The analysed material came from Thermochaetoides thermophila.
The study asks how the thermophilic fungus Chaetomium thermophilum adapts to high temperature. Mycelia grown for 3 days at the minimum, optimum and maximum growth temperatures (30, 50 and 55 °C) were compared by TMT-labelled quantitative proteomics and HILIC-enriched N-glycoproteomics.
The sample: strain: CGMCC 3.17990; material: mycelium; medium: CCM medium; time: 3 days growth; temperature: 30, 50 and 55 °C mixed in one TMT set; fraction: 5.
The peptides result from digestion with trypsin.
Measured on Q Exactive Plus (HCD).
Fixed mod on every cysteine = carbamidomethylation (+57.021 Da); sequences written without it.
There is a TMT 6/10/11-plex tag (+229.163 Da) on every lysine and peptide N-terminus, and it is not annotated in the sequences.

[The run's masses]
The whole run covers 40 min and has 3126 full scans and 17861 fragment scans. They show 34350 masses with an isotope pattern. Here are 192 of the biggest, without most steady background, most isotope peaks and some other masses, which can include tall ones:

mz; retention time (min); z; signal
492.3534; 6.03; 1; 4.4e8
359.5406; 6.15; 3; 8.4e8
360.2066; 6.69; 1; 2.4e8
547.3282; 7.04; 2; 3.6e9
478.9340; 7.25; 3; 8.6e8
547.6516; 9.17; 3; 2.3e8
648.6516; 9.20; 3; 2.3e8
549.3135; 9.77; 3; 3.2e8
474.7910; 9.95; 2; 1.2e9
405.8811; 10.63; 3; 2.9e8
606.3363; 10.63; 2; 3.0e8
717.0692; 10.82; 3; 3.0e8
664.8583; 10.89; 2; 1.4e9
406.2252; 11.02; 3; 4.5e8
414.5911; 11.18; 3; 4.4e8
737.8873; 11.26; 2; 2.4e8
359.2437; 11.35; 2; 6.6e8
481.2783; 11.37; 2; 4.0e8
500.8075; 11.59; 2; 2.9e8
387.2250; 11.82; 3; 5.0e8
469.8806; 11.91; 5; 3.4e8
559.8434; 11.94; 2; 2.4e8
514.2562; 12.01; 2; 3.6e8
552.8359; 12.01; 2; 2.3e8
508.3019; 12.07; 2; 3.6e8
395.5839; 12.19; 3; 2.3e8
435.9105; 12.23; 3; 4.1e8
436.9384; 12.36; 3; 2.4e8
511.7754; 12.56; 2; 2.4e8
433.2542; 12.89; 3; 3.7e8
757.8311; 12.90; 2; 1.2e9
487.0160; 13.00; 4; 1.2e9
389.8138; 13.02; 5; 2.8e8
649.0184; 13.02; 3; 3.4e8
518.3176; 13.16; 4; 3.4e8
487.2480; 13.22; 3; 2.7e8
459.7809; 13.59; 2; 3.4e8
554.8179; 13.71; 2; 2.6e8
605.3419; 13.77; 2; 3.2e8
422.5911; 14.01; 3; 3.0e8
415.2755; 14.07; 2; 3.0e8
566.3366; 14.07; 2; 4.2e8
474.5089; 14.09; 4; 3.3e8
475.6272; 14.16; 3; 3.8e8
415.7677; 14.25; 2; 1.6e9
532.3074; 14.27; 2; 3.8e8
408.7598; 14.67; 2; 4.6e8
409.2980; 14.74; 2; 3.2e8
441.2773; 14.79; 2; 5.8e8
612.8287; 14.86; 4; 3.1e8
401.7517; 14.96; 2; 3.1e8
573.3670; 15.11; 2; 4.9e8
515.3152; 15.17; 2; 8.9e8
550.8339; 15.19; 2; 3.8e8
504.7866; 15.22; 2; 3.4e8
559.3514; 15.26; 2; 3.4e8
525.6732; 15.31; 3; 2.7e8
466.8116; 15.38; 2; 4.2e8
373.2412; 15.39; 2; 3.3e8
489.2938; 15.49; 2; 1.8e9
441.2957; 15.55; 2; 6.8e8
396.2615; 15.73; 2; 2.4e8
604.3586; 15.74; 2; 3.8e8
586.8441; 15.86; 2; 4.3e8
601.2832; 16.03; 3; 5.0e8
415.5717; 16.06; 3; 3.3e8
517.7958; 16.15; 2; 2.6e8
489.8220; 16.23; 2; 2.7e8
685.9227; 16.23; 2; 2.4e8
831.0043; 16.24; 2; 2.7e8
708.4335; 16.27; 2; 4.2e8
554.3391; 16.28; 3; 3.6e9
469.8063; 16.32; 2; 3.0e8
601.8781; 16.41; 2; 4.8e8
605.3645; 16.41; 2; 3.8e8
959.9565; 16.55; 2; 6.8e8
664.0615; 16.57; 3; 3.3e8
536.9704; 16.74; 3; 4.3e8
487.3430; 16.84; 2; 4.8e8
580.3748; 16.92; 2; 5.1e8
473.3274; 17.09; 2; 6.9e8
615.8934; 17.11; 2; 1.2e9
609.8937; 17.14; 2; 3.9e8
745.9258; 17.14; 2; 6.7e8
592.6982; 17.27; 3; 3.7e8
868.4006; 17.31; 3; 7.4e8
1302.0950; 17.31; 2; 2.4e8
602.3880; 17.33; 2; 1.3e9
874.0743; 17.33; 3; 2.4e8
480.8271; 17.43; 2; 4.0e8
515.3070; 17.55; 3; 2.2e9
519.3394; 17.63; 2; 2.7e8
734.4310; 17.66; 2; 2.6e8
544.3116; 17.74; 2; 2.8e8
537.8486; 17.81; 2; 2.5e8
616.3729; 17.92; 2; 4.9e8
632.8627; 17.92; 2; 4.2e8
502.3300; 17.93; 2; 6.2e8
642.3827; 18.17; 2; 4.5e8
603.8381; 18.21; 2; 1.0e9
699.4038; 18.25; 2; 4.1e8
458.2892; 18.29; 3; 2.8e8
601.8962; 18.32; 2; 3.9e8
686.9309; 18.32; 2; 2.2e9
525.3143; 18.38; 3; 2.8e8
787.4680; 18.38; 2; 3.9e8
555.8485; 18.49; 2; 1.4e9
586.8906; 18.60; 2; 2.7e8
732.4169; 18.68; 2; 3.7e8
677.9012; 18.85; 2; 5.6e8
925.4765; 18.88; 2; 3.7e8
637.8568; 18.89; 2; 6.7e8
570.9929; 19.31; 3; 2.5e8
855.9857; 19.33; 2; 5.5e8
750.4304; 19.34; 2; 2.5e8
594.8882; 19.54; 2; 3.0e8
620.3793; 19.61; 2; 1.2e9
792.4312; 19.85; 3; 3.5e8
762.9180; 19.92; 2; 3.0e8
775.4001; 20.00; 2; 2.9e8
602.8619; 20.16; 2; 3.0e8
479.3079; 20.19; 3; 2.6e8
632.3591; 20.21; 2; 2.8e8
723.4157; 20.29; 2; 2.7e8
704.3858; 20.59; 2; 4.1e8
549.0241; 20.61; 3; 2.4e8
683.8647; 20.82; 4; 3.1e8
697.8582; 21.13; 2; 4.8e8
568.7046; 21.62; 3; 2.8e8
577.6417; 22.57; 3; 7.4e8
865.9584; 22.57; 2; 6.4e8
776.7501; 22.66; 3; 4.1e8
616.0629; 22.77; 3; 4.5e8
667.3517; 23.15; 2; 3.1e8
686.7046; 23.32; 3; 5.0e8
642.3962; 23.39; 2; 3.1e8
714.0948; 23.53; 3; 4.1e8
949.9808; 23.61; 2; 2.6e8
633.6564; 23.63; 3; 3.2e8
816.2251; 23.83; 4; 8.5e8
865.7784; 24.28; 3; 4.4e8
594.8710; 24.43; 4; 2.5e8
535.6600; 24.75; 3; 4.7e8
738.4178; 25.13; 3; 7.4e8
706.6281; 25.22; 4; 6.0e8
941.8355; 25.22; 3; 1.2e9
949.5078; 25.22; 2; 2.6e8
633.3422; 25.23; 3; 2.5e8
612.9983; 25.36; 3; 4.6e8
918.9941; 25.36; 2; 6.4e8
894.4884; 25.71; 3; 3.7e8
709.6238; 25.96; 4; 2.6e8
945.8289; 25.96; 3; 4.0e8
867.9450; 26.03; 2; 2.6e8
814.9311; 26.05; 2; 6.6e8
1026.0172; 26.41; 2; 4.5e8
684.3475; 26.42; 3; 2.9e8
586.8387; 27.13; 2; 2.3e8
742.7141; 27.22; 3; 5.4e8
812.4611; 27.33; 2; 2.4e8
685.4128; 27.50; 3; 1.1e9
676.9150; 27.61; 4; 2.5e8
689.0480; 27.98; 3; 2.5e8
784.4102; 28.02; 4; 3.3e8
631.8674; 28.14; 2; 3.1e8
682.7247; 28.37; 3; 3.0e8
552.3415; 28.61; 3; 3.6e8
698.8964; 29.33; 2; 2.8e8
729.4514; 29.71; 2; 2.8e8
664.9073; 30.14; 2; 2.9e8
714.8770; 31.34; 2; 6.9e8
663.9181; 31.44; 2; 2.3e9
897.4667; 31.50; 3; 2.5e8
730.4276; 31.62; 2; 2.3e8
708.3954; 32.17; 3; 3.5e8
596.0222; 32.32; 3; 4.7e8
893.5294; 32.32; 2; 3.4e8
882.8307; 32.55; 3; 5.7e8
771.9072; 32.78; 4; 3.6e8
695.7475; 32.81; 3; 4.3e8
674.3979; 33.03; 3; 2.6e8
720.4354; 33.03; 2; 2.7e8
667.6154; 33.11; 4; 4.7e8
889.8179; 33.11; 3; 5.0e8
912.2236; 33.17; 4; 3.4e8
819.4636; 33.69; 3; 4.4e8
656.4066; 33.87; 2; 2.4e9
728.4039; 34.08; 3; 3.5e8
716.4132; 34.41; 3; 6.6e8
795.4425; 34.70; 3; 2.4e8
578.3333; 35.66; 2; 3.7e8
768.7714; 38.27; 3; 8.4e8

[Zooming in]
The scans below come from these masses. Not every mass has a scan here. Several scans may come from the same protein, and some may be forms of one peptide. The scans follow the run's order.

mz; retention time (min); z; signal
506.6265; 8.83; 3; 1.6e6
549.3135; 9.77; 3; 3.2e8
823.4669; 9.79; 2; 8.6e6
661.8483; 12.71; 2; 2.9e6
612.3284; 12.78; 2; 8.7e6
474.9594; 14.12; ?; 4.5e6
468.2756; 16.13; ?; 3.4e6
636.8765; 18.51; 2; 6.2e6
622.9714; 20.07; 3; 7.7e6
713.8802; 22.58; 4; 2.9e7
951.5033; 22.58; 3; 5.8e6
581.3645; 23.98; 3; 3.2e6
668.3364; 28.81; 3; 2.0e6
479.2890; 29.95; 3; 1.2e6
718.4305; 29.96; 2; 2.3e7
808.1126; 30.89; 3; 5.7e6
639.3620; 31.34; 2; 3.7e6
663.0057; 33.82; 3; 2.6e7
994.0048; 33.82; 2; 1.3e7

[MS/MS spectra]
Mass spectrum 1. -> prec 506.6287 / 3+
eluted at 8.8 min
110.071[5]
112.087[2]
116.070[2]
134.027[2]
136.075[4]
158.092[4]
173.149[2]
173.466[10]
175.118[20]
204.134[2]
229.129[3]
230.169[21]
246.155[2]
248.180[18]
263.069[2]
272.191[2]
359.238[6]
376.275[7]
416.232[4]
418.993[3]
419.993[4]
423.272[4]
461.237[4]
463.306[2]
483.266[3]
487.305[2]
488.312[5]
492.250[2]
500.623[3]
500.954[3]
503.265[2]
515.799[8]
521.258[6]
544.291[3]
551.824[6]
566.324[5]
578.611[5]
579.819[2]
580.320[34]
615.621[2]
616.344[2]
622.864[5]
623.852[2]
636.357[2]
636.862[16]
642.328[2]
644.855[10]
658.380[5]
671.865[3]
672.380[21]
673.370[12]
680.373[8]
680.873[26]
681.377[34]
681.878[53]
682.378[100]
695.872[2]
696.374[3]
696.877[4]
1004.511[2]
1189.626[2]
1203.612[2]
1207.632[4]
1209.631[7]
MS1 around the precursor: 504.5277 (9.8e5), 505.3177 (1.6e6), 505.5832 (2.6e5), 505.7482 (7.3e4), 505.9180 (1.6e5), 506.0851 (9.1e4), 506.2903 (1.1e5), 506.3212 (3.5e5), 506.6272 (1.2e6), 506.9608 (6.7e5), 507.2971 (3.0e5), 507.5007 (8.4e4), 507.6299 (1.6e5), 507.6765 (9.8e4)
Fragment ions: 580.320 (b6(2+)) | 230.169 (whole tag) | 672.380 (b8(2+)) | 175.118 (y1) | 636.862 (b7(2+)) | 515.799 (b5(2+)) | 359.238 (y3) | 551.824 (y7(2+)) | 416.232 (b2) | 423.272 (y5(2+)) | 158.092 (y1-17) | 229.129 (y2-17) | 500.954 (parent-17(3+)) | 500.623 (parent-18(3+)) | 544.291 (b3) | 616.344 (y8(2+)) | 112.087 (imm. R-17) | 246.155 (y2)
Call: GEQEKEIAR
Confidence in the match: 0.99
Alternative assignments: nothing close
From: Band 7 domain-containing protein (CTHT_0019930, G0S372, Chaetomium thermophilum)

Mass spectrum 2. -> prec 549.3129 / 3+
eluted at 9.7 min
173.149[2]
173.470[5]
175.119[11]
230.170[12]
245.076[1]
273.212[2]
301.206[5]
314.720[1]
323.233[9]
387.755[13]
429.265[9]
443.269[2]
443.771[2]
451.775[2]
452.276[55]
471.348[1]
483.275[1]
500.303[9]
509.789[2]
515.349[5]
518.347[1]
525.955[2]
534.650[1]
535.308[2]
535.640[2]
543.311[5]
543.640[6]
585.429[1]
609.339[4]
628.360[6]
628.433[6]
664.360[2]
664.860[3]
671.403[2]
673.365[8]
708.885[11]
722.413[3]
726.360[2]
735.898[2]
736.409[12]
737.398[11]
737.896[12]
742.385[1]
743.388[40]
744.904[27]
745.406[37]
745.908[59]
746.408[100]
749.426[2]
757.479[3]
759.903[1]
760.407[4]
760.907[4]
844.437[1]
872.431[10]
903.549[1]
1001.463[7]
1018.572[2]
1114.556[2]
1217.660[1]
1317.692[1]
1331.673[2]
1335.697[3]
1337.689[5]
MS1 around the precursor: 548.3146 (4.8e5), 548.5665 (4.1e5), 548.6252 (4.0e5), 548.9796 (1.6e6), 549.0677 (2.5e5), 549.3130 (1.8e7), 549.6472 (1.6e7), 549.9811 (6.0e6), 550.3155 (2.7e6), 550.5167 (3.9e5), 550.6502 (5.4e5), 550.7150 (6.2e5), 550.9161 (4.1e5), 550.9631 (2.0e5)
Fragment ions: 452.276 (y5(2+)) | 743.388 (b5) | 387.755 (y4(2+)) | 230.170 (whole tag) | 736.409 (b9(2+)) | 175.119 (y1) | 872.431 (b6) | 323.233 (y3(2+)) | 500.303 (b3) | 429.265 (b2) | 673.365 (y9(2+)) | 1001.463 (b7) | 628.360 (b4) | 543.640 (parent-17(3+)) | 628.433 (y3-17) | 515.349 (y2-17) | 301.206 (b1) | 543.311 (parent-18(3+)) | 609.339 (y8(2+)) | 757.479 (y4-17) | 664.860 (y9-18(2+) isotope) | 443.771 (y5-18(2+) isotope) | 273.212 (a1) | 443.269 (y5-18(2+)) | 664.360 (y9-18(2+)) | 726.360 (b5-17) | 509.789 (y6(2+)) | 1018.572 (y6) | 1114.556 (b8) | 483.275 (b3-17) | 471.348 (internal LK) | 245.076 (internal DE) | 903.549 (y5) | 844.437 (a6) | 1217.660 (y8) | 314.720 (y3-17(2+))
Call: AQAQDEELKR
Confidence in the match: 0.99
Alternative assignments: nothing close
From: Band 7 domain-containing protein (CTHT_0019930, G0S372, Chaetomium thermophilum)

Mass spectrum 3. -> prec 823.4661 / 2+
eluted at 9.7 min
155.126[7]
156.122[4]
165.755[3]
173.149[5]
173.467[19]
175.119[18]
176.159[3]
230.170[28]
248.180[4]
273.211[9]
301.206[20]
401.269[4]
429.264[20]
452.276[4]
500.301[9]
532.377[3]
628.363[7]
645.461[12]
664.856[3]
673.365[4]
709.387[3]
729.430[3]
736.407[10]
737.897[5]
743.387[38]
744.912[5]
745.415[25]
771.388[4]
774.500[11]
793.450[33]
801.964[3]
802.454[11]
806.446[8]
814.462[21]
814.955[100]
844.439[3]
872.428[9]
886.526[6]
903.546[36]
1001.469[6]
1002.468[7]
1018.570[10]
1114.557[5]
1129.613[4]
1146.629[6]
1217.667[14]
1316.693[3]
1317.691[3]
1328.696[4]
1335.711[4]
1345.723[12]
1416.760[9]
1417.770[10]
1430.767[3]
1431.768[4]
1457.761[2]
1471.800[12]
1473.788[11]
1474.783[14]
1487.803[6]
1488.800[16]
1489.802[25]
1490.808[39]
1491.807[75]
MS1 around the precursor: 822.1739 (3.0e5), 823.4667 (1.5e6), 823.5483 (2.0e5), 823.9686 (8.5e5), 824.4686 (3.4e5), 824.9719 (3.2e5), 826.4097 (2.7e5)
Same neutral mass as scan 2, in a different charge state and at about the same time. The peaks in common include that scan's b8, b9(2+), y1, y5, y5(2+), y6, y8 and y9(2+).
Fragment ions: 814.955 (parent-17(2+)) | 743.387 (b5) | 903.546 (y5) | 230.170 (whole tag) | 814.462 (parent-18(2+)) | 301.206 (b1) | 429.264 (b2) | 175.119 (y1) | 1217.667 (y8) | 1345.723 (y9) | 1471.800 (b9) | 645.461 (y3) | 774.500 (y4) | 736.407 (b9(2+)) | 1018.570 (y6) | 872.428 (b6) | 500.301 (b3) | 273.211 (a1) | 628.363 (b4) | 1002.468 (b7 isotope) | 1001.469 (b7) | 1146.629 (y7) | 886.526 (y5-17) | 1114.557 (b8) | 673.365 (y9(2+)) | 1328.696 (y9-17) | 452.276 (y5(2+)) | 401.269 (a2) | 1129.613 (y7-17) | 532.377 (y2) | 664.856 (y9-17(2+)) | 844.439 (a6) | 729.430 (internal EELK)
Call: AQAQDEELKR
Confidence in the match: 0.99
Alternative assignments: nothing close
From: Band 7 domain-containing protein (CTHT_0019930, G0S372, Chaetomium thermophilum)

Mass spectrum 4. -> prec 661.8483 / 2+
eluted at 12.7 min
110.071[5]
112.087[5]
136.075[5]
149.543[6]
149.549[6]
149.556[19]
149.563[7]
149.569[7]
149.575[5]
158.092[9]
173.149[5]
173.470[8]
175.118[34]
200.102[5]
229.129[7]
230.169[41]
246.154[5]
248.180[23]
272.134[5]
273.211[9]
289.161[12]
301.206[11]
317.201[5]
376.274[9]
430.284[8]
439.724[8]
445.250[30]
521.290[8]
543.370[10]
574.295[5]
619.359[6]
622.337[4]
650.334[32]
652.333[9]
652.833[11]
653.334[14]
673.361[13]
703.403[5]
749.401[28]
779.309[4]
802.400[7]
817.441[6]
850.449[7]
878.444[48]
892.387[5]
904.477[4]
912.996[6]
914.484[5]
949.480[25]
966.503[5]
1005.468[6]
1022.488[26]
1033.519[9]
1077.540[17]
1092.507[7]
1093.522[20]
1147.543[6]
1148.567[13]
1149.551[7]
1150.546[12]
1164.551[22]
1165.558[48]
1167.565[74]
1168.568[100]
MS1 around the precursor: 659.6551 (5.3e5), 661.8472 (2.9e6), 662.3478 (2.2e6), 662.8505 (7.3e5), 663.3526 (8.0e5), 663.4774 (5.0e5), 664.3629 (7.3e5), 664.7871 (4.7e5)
Fragment ions: none made
Call: unidentified

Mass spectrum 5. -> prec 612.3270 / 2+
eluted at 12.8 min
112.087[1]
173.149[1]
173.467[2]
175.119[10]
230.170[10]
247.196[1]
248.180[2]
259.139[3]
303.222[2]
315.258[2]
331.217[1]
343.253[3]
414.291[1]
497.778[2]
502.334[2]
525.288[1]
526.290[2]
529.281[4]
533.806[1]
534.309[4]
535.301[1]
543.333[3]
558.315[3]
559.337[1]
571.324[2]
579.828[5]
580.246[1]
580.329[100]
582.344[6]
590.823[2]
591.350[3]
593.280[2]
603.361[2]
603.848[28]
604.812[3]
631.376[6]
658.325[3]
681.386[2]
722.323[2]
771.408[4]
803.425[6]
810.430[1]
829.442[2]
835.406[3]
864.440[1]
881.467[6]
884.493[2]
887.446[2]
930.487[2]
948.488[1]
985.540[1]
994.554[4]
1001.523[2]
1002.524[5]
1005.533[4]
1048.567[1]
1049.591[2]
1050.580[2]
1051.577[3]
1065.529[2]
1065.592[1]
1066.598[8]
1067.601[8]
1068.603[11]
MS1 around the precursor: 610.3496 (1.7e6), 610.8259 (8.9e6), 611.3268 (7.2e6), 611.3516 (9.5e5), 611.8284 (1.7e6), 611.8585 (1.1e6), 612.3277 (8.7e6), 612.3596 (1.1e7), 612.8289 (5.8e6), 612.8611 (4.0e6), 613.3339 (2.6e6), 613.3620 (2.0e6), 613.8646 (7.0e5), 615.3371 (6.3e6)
Fragment ions: 580.329 (parent-64(2+)) | 230.170 (whole tag) | 175.119 (y1) | 631.376 (y5) | 771.408 (b5-64) | 529.281 (b3-64) | 658.325 (b4-64) | 259.139 (y2-17) | 835.406 (b5) | 884.493 (b6-64) | 722.323 (b4) | 303.222 (a1) | 502.334 (y4) | 930.487 (b6-18) | 593.280 (b3) | 829.442 (y7-64) | 985.540 (b7-64) | 331.217 (b1) | 112.087 (imm. R-17) | 948.488 (b6)
Call: TM[+15.9949]DEIITR
Confidence in the match: 0.90
Alternative assignments: nothing close
From: Nucleoporin NSP1 (NSP1, G0SBQ3, Chaetomium thermophilum)

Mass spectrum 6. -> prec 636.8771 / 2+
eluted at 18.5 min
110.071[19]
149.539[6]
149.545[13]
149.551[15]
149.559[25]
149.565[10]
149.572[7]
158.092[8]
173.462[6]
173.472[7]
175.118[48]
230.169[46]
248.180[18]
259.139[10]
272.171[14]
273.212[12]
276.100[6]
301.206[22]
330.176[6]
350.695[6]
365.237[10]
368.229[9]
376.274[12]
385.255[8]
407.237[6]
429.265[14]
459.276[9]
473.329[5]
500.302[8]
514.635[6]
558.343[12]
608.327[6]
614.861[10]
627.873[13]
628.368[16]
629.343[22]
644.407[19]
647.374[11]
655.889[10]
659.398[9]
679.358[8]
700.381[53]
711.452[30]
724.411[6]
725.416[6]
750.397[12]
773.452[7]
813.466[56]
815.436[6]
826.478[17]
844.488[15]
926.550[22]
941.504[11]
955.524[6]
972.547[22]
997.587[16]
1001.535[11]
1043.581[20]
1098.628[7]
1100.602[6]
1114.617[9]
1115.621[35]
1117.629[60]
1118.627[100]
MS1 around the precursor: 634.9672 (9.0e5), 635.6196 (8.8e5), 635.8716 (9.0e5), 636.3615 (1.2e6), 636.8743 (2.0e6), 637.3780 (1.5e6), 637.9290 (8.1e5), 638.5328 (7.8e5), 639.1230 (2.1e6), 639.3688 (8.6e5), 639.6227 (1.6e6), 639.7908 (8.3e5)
Fragment ions: 813.466 (b6) | 700.381 (b5) | 175.118 (y1) | 230.169 (whole tag) | 926.550 (b7) | 972.547 (y9) | 301.206 (b1) | 629.343 (b4) | 644.407 (y6) | 826.478 (y8-18) | 997.587 (b8) | 628.368 (parent-17(2+)) | 844.488 (y8) | 429.265 (b2) | 627.873 (parent-18(2+)) | 273.212 (a1) | 259.139 (y2-17) | 158.092 (y1-17) | 500.302 (b3) | 773.452 (y7) | 1098.628 (b9) | 330.176 (y3-17) | 955.524 (y9-17)
Call: AQAEAILATR
Confidence in the match: 0.99
Alternative assignments: nothing close
From: Band 7 domain-containing protein (CTHT_0019930, G0S372, Chaetomium thermophilum)

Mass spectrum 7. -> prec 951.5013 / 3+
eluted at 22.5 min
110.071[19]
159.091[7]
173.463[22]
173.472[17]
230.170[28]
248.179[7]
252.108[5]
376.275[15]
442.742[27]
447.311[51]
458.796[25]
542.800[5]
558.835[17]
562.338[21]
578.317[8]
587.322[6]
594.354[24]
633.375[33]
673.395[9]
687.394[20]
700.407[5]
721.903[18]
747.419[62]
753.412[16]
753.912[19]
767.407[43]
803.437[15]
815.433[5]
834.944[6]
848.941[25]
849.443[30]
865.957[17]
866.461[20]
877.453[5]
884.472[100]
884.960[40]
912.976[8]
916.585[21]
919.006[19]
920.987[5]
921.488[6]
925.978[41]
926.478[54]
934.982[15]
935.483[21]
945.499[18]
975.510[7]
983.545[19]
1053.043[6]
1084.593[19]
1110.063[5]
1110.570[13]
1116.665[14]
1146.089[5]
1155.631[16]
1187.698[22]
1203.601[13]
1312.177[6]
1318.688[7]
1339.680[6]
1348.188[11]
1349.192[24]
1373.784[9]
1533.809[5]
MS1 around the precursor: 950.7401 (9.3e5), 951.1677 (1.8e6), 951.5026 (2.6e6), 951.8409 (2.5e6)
Fragment ions: 884.472 (y6) | 747.419 (y5) | 926.478 (b12-18(2+) isotope) | 447.311 (y2) | 767.407 (b9(2+)) | 925.978 (b12-18(2+)) | 633.375 (y4) | 849.443 (b10(2+) isotope) | 230.170 (whole tag) | 442.742 (y6(2+)) | 458.796 (b4(2+)) | 848.941 (b10(2+)) | 594.354 (b7(2+)) | 1187.698 (b7) | 562.338 (y3) | 916.585 (b4) | 935.483 (b12(2+) isotope) | 866.461 (y6-18) | 687.394 (b8(2+)) | 110.071 (imm. H) | 1084.593 (y8) | 983.545 (y7) | 945.499 (parent-17(3+)) | 558.835 (b6(2+)) | 1155.631 (y9) | 376.275 (y1) | 934.982 (b12(2+)) | 1116.665 (b6) | 1110.570 (b15(2+) isotope) | 1373.784 (b8) | 578.317 (y9(2+)) | 159.091 (imm. W) | 975.510 (b13-18(2+)) | 1318.688 (y10) | 1053.043 (b14(2+)) | 252.108 (internal HN) | 542.800 (y8(2+)) | 1533.809 (b9) | 1110.063 (b15(2+))
Call: TKLDAEAWCYATVHNADAK as its M+1 isotope
Confidence in the match: 0.99
Alternative assignments: nothing close
From: Band 7 domain-containing protein (CTHT_0019930, G0S372, Chaetomium thermophilum)

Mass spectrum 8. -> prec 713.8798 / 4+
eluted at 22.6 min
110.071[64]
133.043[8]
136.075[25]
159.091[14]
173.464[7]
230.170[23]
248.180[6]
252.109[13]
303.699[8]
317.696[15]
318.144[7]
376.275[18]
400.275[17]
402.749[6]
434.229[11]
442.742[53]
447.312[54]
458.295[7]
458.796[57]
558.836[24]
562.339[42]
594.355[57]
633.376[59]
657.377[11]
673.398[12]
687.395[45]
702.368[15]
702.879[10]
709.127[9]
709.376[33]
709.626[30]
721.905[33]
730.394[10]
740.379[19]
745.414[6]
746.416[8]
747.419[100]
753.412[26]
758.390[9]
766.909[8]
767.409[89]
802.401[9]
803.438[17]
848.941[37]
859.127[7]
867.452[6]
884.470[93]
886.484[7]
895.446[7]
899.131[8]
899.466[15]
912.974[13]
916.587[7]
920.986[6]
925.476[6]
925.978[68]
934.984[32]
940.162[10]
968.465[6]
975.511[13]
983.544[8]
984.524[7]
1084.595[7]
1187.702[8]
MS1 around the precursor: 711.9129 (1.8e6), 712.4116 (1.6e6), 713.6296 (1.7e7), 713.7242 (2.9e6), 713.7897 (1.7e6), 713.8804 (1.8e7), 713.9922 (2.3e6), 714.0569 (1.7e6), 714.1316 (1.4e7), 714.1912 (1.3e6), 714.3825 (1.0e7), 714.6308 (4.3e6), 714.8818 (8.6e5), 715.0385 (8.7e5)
Fragment ions: 747.419 (y5) | 884.470 (y6) | 767.409 (b9(2+)) | 925.978 (b12-18(2+)) | 110.071 (imm. H) | 633.376 (y4) | 594.355 (b7(2+)) | 458.796 (b4(2+)) | 447.312 (y2) | 442.742 (y6(2+)) | 687.395 (b8(2+)) | 562.339 (y3) | 848.941 (b10(2+)) | 709.376 (parent-17(4+)) | 934.984 (b12(2+)) | 709.626 (parent-17(4+) isotope) | 136.075 (imm. Y) | 558.836 (b6(2+)) | 230.170 (whole tag) | 740.379 (b15(3+)) | 376.275 (y1) | 702.368 (b14(3+)) | 159.091 (imm. W) | 252.109 (internal HN) | 975.511 (b13-18(2+)) | 434.229 (y6-17(2+)) | 730.394 (y5-17) | 709.127 (parent-18(4+)) | 802.401 (b17(3+)) | 133.043 (imm. C(cam)) | 1187.702 (b7) | 983.544 (y7) | 984.524 (b13(2+)) | 1084.595 (y8) | 916.587 (b4) | 968.465 (y15(2+)) | 867.452 (y6-17)
Call: TKLDAEAWCYATVHNADAK as its M+1 isotope
Confidence in the match: 0.99
Alternative assignments: nothing close
From: Band 7 domain-containing protein (CTHT_0019930, G0S372, Chaetomium thermophilum)

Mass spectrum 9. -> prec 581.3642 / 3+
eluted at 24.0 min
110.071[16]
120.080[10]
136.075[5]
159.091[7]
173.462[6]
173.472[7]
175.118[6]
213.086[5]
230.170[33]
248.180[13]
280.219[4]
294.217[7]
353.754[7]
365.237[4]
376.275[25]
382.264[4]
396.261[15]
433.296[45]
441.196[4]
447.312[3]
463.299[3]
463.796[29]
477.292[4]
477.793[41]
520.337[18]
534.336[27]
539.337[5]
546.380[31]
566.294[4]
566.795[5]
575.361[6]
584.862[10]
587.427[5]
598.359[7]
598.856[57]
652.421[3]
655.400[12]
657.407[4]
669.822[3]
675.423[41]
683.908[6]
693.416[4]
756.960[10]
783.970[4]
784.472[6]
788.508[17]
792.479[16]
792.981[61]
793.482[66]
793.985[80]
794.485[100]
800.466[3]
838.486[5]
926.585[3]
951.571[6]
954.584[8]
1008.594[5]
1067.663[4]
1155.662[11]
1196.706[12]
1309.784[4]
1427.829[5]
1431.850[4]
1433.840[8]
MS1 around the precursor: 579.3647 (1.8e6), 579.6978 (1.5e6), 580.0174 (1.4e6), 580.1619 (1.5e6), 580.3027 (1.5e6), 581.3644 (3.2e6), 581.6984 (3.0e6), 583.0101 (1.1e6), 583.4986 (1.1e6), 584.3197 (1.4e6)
Fragment ions: 598.856 (b6(2+)) | 433.296 (y2) | 477.793 (b4(2+)) | 675.423 (y4) | 230.170 (whole tag) | 546.380 (y3) | 534.336 (b5(2+)) | 376.275 (y1) | 788.508 (y5) | 396.261 (b3(2+)) | 655.400 (b7(2+)) | 1196.706 (b6) | 1155.662 (y8) | 120.080 (imm. F) | 954.584 (b4) | 294.217 (b1(2+)) | 951.571 (y6) | 683.908 (b8(2+)) | 575.361 (parent-18(3+)) | 1008.594 (y7) | 587.427 (b1) | 136.075 (imm. Y) | 1067.663 (b5) | 657.407 (y4-18) | 1309.784 (b7) | 926.585 (a4)
Call: KFGYIEIGK
Confidence in the match: 0.99
Alternative assignments: nothing close
From: N-acetyltransferase domain-containing protein (CTHT_0038470, G0S8L1, Chaetomium thermophilum)

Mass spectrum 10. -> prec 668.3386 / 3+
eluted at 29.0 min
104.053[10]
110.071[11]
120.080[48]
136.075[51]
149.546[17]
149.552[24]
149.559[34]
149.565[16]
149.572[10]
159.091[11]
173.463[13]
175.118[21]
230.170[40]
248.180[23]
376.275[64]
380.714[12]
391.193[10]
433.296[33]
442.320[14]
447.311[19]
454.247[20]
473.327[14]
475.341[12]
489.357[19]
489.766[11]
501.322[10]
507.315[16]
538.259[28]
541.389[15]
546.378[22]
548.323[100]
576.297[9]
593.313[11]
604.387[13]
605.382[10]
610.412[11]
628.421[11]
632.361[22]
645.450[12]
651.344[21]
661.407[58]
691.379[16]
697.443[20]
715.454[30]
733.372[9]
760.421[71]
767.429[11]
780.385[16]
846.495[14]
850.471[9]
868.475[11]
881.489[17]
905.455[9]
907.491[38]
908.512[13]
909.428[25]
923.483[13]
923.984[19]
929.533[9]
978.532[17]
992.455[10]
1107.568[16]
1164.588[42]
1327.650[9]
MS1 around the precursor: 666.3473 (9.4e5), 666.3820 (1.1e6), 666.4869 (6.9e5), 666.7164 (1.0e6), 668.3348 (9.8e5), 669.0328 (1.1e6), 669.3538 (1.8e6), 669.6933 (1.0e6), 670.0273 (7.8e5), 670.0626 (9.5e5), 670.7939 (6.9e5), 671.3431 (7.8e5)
Fragment ions: 120.080 (imm. F) | 230.170 (whole tag) | 715.454 (b5) | 538.259 (y4) | 909.428 (y7) | 175.118 (y1) | 651.344 (y5) | 697.443 (b5-18) | 780.385 (y6) | 541.389 (b3) | 442.320 (b2) | 846.495 (b6) | 610.412 (b4-18) | 628.421 (b4) | 391.193 (y3) | 104.053 (imm. M) | 929.533 (b7-18)
Call: VLVSSMTM[+15.9949]EEIFSER
Confidence in the match: 0.99
Alternative assignments: nothing close
From: Band 7 domain-containing protein (CTHT_0019930, G0S372, Chaetomium thermophilum)

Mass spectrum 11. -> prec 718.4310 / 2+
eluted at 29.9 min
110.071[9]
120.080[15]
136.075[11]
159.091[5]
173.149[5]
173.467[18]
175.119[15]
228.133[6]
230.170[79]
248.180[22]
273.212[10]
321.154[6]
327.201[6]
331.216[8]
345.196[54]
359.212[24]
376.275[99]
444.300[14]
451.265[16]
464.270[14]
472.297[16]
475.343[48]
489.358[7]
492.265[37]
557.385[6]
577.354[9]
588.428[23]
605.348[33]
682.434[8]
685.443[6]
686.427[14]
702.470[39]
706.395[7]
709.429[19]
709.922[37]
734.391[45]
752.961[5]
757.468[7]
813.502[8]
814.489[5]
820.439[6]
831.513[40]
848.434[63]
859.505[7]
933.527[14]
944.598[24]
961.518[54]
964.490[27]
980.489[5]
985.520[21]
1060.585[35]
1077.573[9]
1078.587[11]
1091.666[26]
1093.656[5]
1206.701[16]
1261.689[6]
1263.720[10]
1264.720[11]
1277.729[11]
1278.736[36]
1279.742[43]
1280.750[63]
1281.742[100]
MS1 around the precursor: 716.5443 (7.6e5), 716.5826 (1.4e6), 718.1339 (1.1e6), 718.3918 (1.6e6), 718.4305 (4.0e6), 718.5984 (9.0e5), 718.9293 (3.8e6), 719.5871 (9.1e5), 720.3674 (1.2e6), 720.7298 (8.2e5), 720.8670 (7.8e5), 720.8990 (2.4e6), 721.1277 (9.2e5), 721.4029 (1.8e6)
Fragment ions: 376.275 (y1) | 230.170 (whole tag) | 848.434 (b5) | 961.518 (b6) | 345.196 (b1) | 475.343 (y2) | 734.391 (b4) | 831.513 (y5) | 702.470 (y4) | 492.265 (b2) | 709.922 (parent-17(2+)) | 1060.585 (b7) | 605.348 (b3) | 1091.666 (y7) | 944.598 (y6) | 588.428 (y3) | 709.429 (parent-18(2+)) | 120.080 (imm. F) | 464.270 (a2) | 933.527 (a6) | 577.354 (a3) | 813.502 (y5-18) | 706.395 (a4) | 820.439 (a5) | 685.443 (y4-17) | 228.133 (internal NI) | 327.201 (internal NIV) | 814.489 (y5-17)
Call: DFLENIVK
Confidence in the match: 0.99
Alternative assignments: nothing close
From: Band 7 domain-containing protein (CTHT_0019930, G0S372, Chaetomium thermophilum)

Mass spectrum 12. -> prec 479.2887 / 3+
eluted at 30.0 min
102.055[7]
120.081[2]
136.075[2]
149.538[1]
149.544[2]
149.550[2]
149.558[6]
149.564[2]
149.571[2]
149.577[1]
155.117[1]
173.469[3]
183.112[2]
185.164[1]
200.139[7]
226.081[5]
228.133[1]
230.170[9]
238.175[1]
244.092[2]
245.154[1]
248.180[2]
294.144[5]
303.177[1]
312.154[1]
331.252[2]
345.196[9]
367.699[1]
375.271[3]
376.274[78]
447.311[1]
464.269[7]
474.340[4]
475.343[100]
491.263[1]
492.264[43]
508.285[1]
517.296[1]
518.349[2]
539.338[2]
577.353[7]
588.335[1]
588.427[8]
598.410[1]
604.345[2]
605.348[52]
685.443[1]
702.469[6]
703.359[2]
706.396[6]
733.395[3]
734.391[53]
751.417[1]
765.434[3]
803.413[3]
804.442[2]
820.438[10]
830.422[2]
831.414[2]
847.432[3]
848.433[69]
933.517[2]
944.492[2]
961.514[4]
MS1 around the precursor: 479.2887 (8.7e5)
The same neutral mass as scan 11, in a different charge state and at about the same time. Recurring here: that scan's b3, b4, b5, b6, y1, y2, y3 and y4.
Fragment ions: 475.343 (y2) | 376.274 (y1) | 848.433 (b5) | 734.391 (b4) | 605.348 (b3) | 492.264 (b2) | 820.438 (a5) | 345.196 (b1) | 230.170 (whole tag) | 588.427 (y3) | 577.353 (a3) | 102.055 (imm. E) | 200.139 (internal NI-28) | 464.269 (a2) | 706.396 (a4) | 702.469 (y4) | 226.081 (internal EN-18) | 961.514 (b6) | 944.492 (b6-17) | 244.092 (internal EN) | 831.414 (b5-17) | 830.422 (b5-18) | 933.517 (a6) | 120.081 (imm. F) | 228.133 (internal NI) | 685.443 (y4-17) | 238.175 (y2(2+))
Call: DFLENIVK
Confidence in the match: 0.99
Alternative assignments: nothing close
From: Band 7 domain-containing protein (CTHT_0019930, G0S372, Chaetomium thermophilum)

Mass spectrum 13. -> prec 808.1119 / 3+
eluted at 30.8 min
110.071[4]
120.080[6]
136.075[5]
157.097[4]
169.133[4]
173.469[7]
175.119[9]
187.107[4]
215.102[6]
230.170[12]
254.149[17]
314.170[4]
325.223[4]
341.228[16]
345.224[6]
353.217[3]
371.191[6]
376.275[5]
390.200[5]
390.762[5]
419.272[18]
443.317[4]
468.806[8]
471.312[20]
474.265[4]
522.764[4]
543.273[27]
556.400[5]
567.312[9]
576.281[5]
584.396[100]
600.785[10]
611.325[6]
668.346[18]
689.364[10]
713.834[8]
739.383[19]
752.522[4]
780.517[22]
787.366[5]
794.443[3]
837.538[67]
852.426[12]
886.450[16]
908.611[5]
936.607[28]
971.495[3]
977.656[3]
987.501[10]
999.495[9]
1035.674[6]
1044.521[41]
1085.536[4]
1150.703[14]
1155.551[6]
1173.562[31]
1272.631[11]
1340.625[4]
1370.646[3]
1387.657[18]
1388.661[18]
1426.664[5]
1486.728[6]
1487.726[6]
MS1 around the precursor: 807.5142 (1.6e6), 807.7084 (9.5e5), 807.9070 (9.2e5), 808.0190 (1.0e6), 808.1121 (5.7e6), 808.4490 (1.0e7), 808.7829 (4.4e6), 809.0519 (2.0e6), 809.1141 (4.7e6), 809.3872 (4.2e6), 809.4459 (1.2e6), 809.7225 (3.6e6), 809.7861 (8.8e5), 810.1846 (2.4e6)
Fragment ions: 584.396 (b4) | 837.538 (b7) | 1044.521 (y10) | 1173.562 (y11) | 936.607 (b8) | 780.517 (b6) | 471.312 (b3) | 739.383 (y7) | 1388.661 (y13 isotope) | 1387.657 (y13) | 668.346 (y6) | 254.149 (internal PVG) | 886.450 (y8) | 1150.703 (b10) | 230.170 (whole tag) | 1272.631 (y12) | 987.501 (y9) | 175.119 (y1) | 567.312 (internal PVGVVD) | 1035.674 (b9) | 611.325 (y5) | 1487.726 (y14 isotope) | 1486.728 (y14) | 120.080 (imm. F) | 215.102 (internal VD) | 345.224 (y3) | 1155.551 (y11-18) | 371.191 (internal GVVD) | 908.611 (a8) | 556.400 (a4) | 752.522 (a6) | 522.764 (y10(2+)) | 474.265 (y4) | 187.107 (internal VD-28) | 157.097 (internal VG) | 443.317 (a3) | 110.071 (imm. H) | 314.170 (internal VVD) | 353.217 (internal PVGV)
Call: AGLLPVGVVDVEGTFAGHEAVR
Confidence in the match: 0.99
Alternative assignments: nothing close
From: Glutamate 5-kinase-like protein (CTHT_0022420, G0S436, Chaetomium thermophilum)

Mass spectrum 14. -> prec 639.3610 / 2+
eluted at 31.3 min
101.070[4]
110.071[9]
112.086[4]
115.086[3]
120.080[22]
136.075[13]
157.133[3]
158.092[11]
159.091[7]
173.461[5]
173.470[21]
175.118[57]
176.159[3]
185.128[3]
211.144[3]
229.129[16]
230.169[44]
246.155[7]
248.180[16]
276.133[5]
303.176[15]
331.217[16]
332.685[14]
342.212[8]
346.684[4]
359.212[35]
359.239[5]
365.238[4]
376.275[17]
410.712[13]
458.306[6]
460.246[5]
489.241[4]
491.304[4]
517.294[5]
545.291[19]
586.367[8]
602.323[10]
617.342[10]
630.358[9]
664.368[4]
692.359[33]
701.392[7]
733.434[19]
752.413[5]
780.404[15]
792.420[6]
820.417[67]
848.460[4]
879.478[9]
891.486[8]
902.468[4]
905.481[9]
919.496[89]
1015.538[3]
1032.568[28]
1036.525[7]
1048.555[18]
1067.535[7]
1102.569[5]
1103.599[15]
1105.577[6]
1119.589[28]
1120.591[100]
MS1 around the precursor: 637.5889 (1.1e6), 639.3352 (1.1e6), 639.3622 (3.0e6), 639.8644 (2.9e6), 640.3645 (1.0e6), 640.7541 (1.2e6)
Fragment ions: 820.417 (b4) | 175.118 (y1) | 230.169 (whole tag) | 359.212 (b1) | 692.359 (b3) | 1032.568 (b6) | 120.080 (imm. F) | 545.291 (b2) | 733.434 (y6) | 229.129 (y2-17) | 331.217 (a1) | 1103.599 (b7) | 158.092 (y1-17) | 630.358 (parent-18(2+)) | 342.212 (y3-17) | 586.367 (y5) | 246.155 (y2) | 159.091 (imm. W) | 458.306 (y4) | 792.420 (a4) | 359.239 (y3) | 276.133 (internal FQ) | 517.294 (a2) | 101.070 (imm. Q) | 112.086 (imm. R-17) | 664.368 (a3) | 185.128 (internal LA) | 157.133 (internal LA-28) | 1015.538 (b6-17)
Call: EWFQVLAR
Confidence in the match: 0.99
Alternative assignments: nothing close
From: HECT-type E3 ubiquitin transferase (CTHT_0005350, G0RY44, Chaetomium thermophilum)

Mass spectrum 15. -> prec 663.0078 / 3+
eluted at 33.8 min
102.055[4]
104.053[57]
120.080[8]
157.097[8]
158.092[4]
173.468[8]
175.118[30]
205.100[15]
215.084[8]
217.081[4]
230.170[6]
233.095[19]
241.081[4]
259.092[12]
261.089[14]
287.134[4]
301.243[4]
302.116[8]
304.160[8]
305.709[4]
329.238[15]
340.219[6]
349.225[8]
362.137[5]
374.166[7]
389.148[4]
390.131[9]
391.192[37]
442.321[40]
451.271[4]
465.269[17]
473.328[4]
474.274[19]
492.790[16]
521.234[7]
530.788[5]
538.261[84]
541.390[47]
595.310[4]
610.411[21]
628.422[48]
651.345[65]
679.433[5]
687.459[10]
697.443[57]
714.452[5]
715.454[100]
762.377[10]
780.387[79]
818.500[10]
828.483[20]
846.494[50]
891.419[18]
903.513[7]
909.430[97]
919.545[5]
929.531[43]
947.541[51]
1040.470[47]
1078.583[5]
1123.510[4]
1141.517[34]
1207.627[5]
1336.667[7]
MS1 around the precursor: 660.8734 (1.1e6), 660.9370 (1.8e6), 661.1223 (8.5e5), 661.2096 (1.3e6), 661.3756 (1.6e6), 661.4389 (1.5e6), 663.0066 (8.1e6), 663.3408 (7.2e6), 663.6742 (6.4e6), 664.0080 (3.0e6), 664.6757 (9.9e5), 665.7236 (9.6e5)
Compared with scan 10, this peptide measures about 15.99 Da lighter. Shared peaks include scan 10's b5, b6, y1, y3, y4, y5, y6 and y7.
Fragment ions: 715.454 (b5) | 909.430 (y7) | 538.261 (y4) | 780.387 (y6) | 651.345 (y5) | 697.443 (b5-18) | 104.053 (imm. M) | 947.541 (b7) | 846.494 (b6) | 628.422 (b4) | 1040.470 (y8) | 541.390 (b3) | 929.531 (b7-18) | 442.321 (b2) | 391.192 (y3) | 1141.517 (y9) | 175.118 (y1) | 610.411 (b4-18) | 828.483 (b6-18) | 233.095 (internal MT) | 891.419 (y7-18) | 329.238 (b1) | 205.100 (internal MT-28) | 261.089 (internal ME) | 259.092 (internal EE) | 818.500 (a6) | 762.377 (y6-18) | 687.459 (a5) | 390.131 (internal MEE) | 215.084 (internal MT-18) | 120.080 (imm. F) | 304.160 (y2) | 521.234 (y4-17) | 374.166 (y3-17) | 1336.667 (b10) | 230.170 (whole tag) | 1078.583 (b8) | 919.545 (a7) | 362.137 (internal TME) | 1207.627 (b9) | 241.081 (internal EE-18) | 301.243 (a1) | 287.134 (y2-17) | 217.081 (internal SE) | 1123.510 (y9-18) | 102.055 (imm. E) | 158.092 (y1-17)
Call: VLVSSMTMEEIFSER
Confidence in the match: 0.99
Alternative assignments: nothing close
From: Band 7 domain-containing protein (CTHT_0019930, G0S372, Chaetomium thermophilum)

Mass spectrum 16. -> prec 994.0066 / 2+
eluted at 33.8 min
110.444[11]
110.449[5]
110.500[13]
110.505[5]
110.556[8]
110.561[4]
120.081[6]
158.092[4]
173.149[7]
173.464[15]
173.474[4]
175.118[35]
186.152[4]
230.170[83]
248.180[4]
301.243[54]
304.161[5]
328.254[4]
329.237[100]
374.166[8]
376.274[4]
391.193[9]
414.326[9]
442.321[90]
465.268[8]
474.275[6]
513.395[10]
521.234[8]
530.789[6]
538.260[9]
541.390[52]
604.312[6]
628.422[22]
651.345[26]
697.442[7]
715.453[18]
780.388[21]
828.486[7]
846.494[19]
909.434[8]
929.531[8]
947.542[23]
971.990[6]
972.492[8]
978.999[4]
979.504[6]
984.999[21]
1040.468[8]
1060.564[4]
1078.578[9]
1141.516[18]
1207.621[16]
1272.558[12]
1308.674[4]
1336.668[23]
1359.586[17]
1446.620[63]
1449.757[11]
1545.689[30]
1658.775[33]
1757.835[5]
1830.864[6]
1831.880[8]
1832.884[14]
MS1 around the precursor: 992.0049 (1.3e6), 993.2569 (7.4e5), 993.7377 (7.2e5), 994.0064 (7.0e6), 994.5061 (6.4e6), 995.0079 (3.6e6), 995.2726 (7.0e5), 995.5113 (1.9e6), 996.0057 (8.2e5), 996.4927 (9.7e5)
Same neutral mass as scan 15, in a different charge state and at about the same time. The peaks in common include that scan's y2, y3, y4, y5, y6, y7, y8 and y9.
Fragment ions: 329.237 (b1) | 442.321 (b2) | 230.170 (whole tag) | 1446.620 (y12) | 301.243 (a1) | 541.390 (b3) | 175.118 (y1) | 1658.775 (y14) | 1545.689 (y13) | 651.345 (y5) | 1336.668 (b10) | 947.542 (b7) | 628.422 (b4) | 780.388 (y6) | 984.999 (parent-18(2+)) | 846.494 (b6) | 1141.516 (y9) | 715.453 (b5) | 1359.586 (y11) | 1207.621 (b9) | 1272.558 (y10) | 1449.757 (b11) | 513.395 (a3) | 538.260 (y4) | 1078.578 (b8) | 414.326 (a2) | 391.193 (y3) | 1040.468 (y8) | 929.531 (b7-18) | 374.166 (y3-17) | 909.434 (y7) | 521.234 (y4-17) | 697.442 (b5-18) | 828.486 (b6-18) | 120.081 (imm. F) | 304.161 (y2) | 1060.564 (b8-18) | 158.092 (y1-17) | 1308.674 (a10)
Call: VLVSSMTMEEIFSER
Confidence in the match: 0.99
Alternative assignments: nothing close
From: Band 7 domain-containing protein (CTHT_0019930, G0S372, Chaetomium thermophilum)

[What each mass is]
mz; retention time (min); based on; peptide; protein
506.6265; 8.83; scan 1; GEQEKEIAR; Band 7 domain-containing protein (G0S372)
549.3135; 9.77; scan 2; AQAQDEELKR; Band 7 domain-containing protein (G0S372)
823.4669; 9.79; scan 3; AQAQDEELKR; Band 7 domain-containing protein (G0S372)
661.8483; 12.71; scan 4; no label; -
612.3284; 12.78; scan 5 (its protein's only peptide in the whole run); TM[+15.9949]DEIITR; NSP1 (rests on one peptide)
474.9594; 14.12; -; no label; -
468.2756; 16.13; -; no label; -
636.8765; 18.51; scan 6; AQAEAILATR; Band 7 domain-containing protein (G0S372)
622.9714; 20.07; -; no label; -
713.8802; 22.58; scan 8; TKLDAEAWCYATVHNADAK as its M+1 isotope; Band 7 domain-containing protein (G0S372)
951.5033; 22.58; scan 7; TKLDAEAWCYATVHNADAK as its M+1 isotope; Band 7 domain-containing protein (G0S372)
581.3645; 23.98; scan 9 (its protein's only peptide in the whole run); KFGYIEIGK; N-acetyltransferase domain-containing protein (G0S8L1) (rests on one peptide)
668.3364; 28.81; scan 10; VLVSSMTM[+15.9949]EEIFSER; Band 7 domain-containing protein (G0S372)
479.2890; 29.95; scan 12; DFLENIVK; Band 7 domain-containing protein (G0S372)
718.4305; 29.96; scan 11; DFLENIVK; Band 7 domain-containing protein (G0S372)
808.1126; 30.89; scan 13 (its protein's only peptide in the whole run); AGLLPVGVVDVEGTFAGHEAVR; Glutamate 5-kinase-like protein (G0S436) (rests on one peptide)
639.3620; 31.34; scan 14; EWFQVLAR; HECT-type E3 ubiquitin transferase (G0RY44)
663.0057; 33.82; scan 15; VLVSSMTMEEIFSER; Band 7 domain-containing protein (G0S372)
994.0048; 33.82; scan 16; VLVSSMTMEEIFSER; Band 7 domain-containing protein (G0S372)

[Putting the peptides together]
- Scans 1, 2, 3, 6, 7, 8, 10, 11, 12, 15 and 16: 6 peptides of Band 7 domain-containing protein (CTHT_0019930, G0S372, Chaetomium thermophilum). These scans cover residues 135-142, 151-165, 239-247, 275-284, 303-312 and 429-447 of its 582 residues.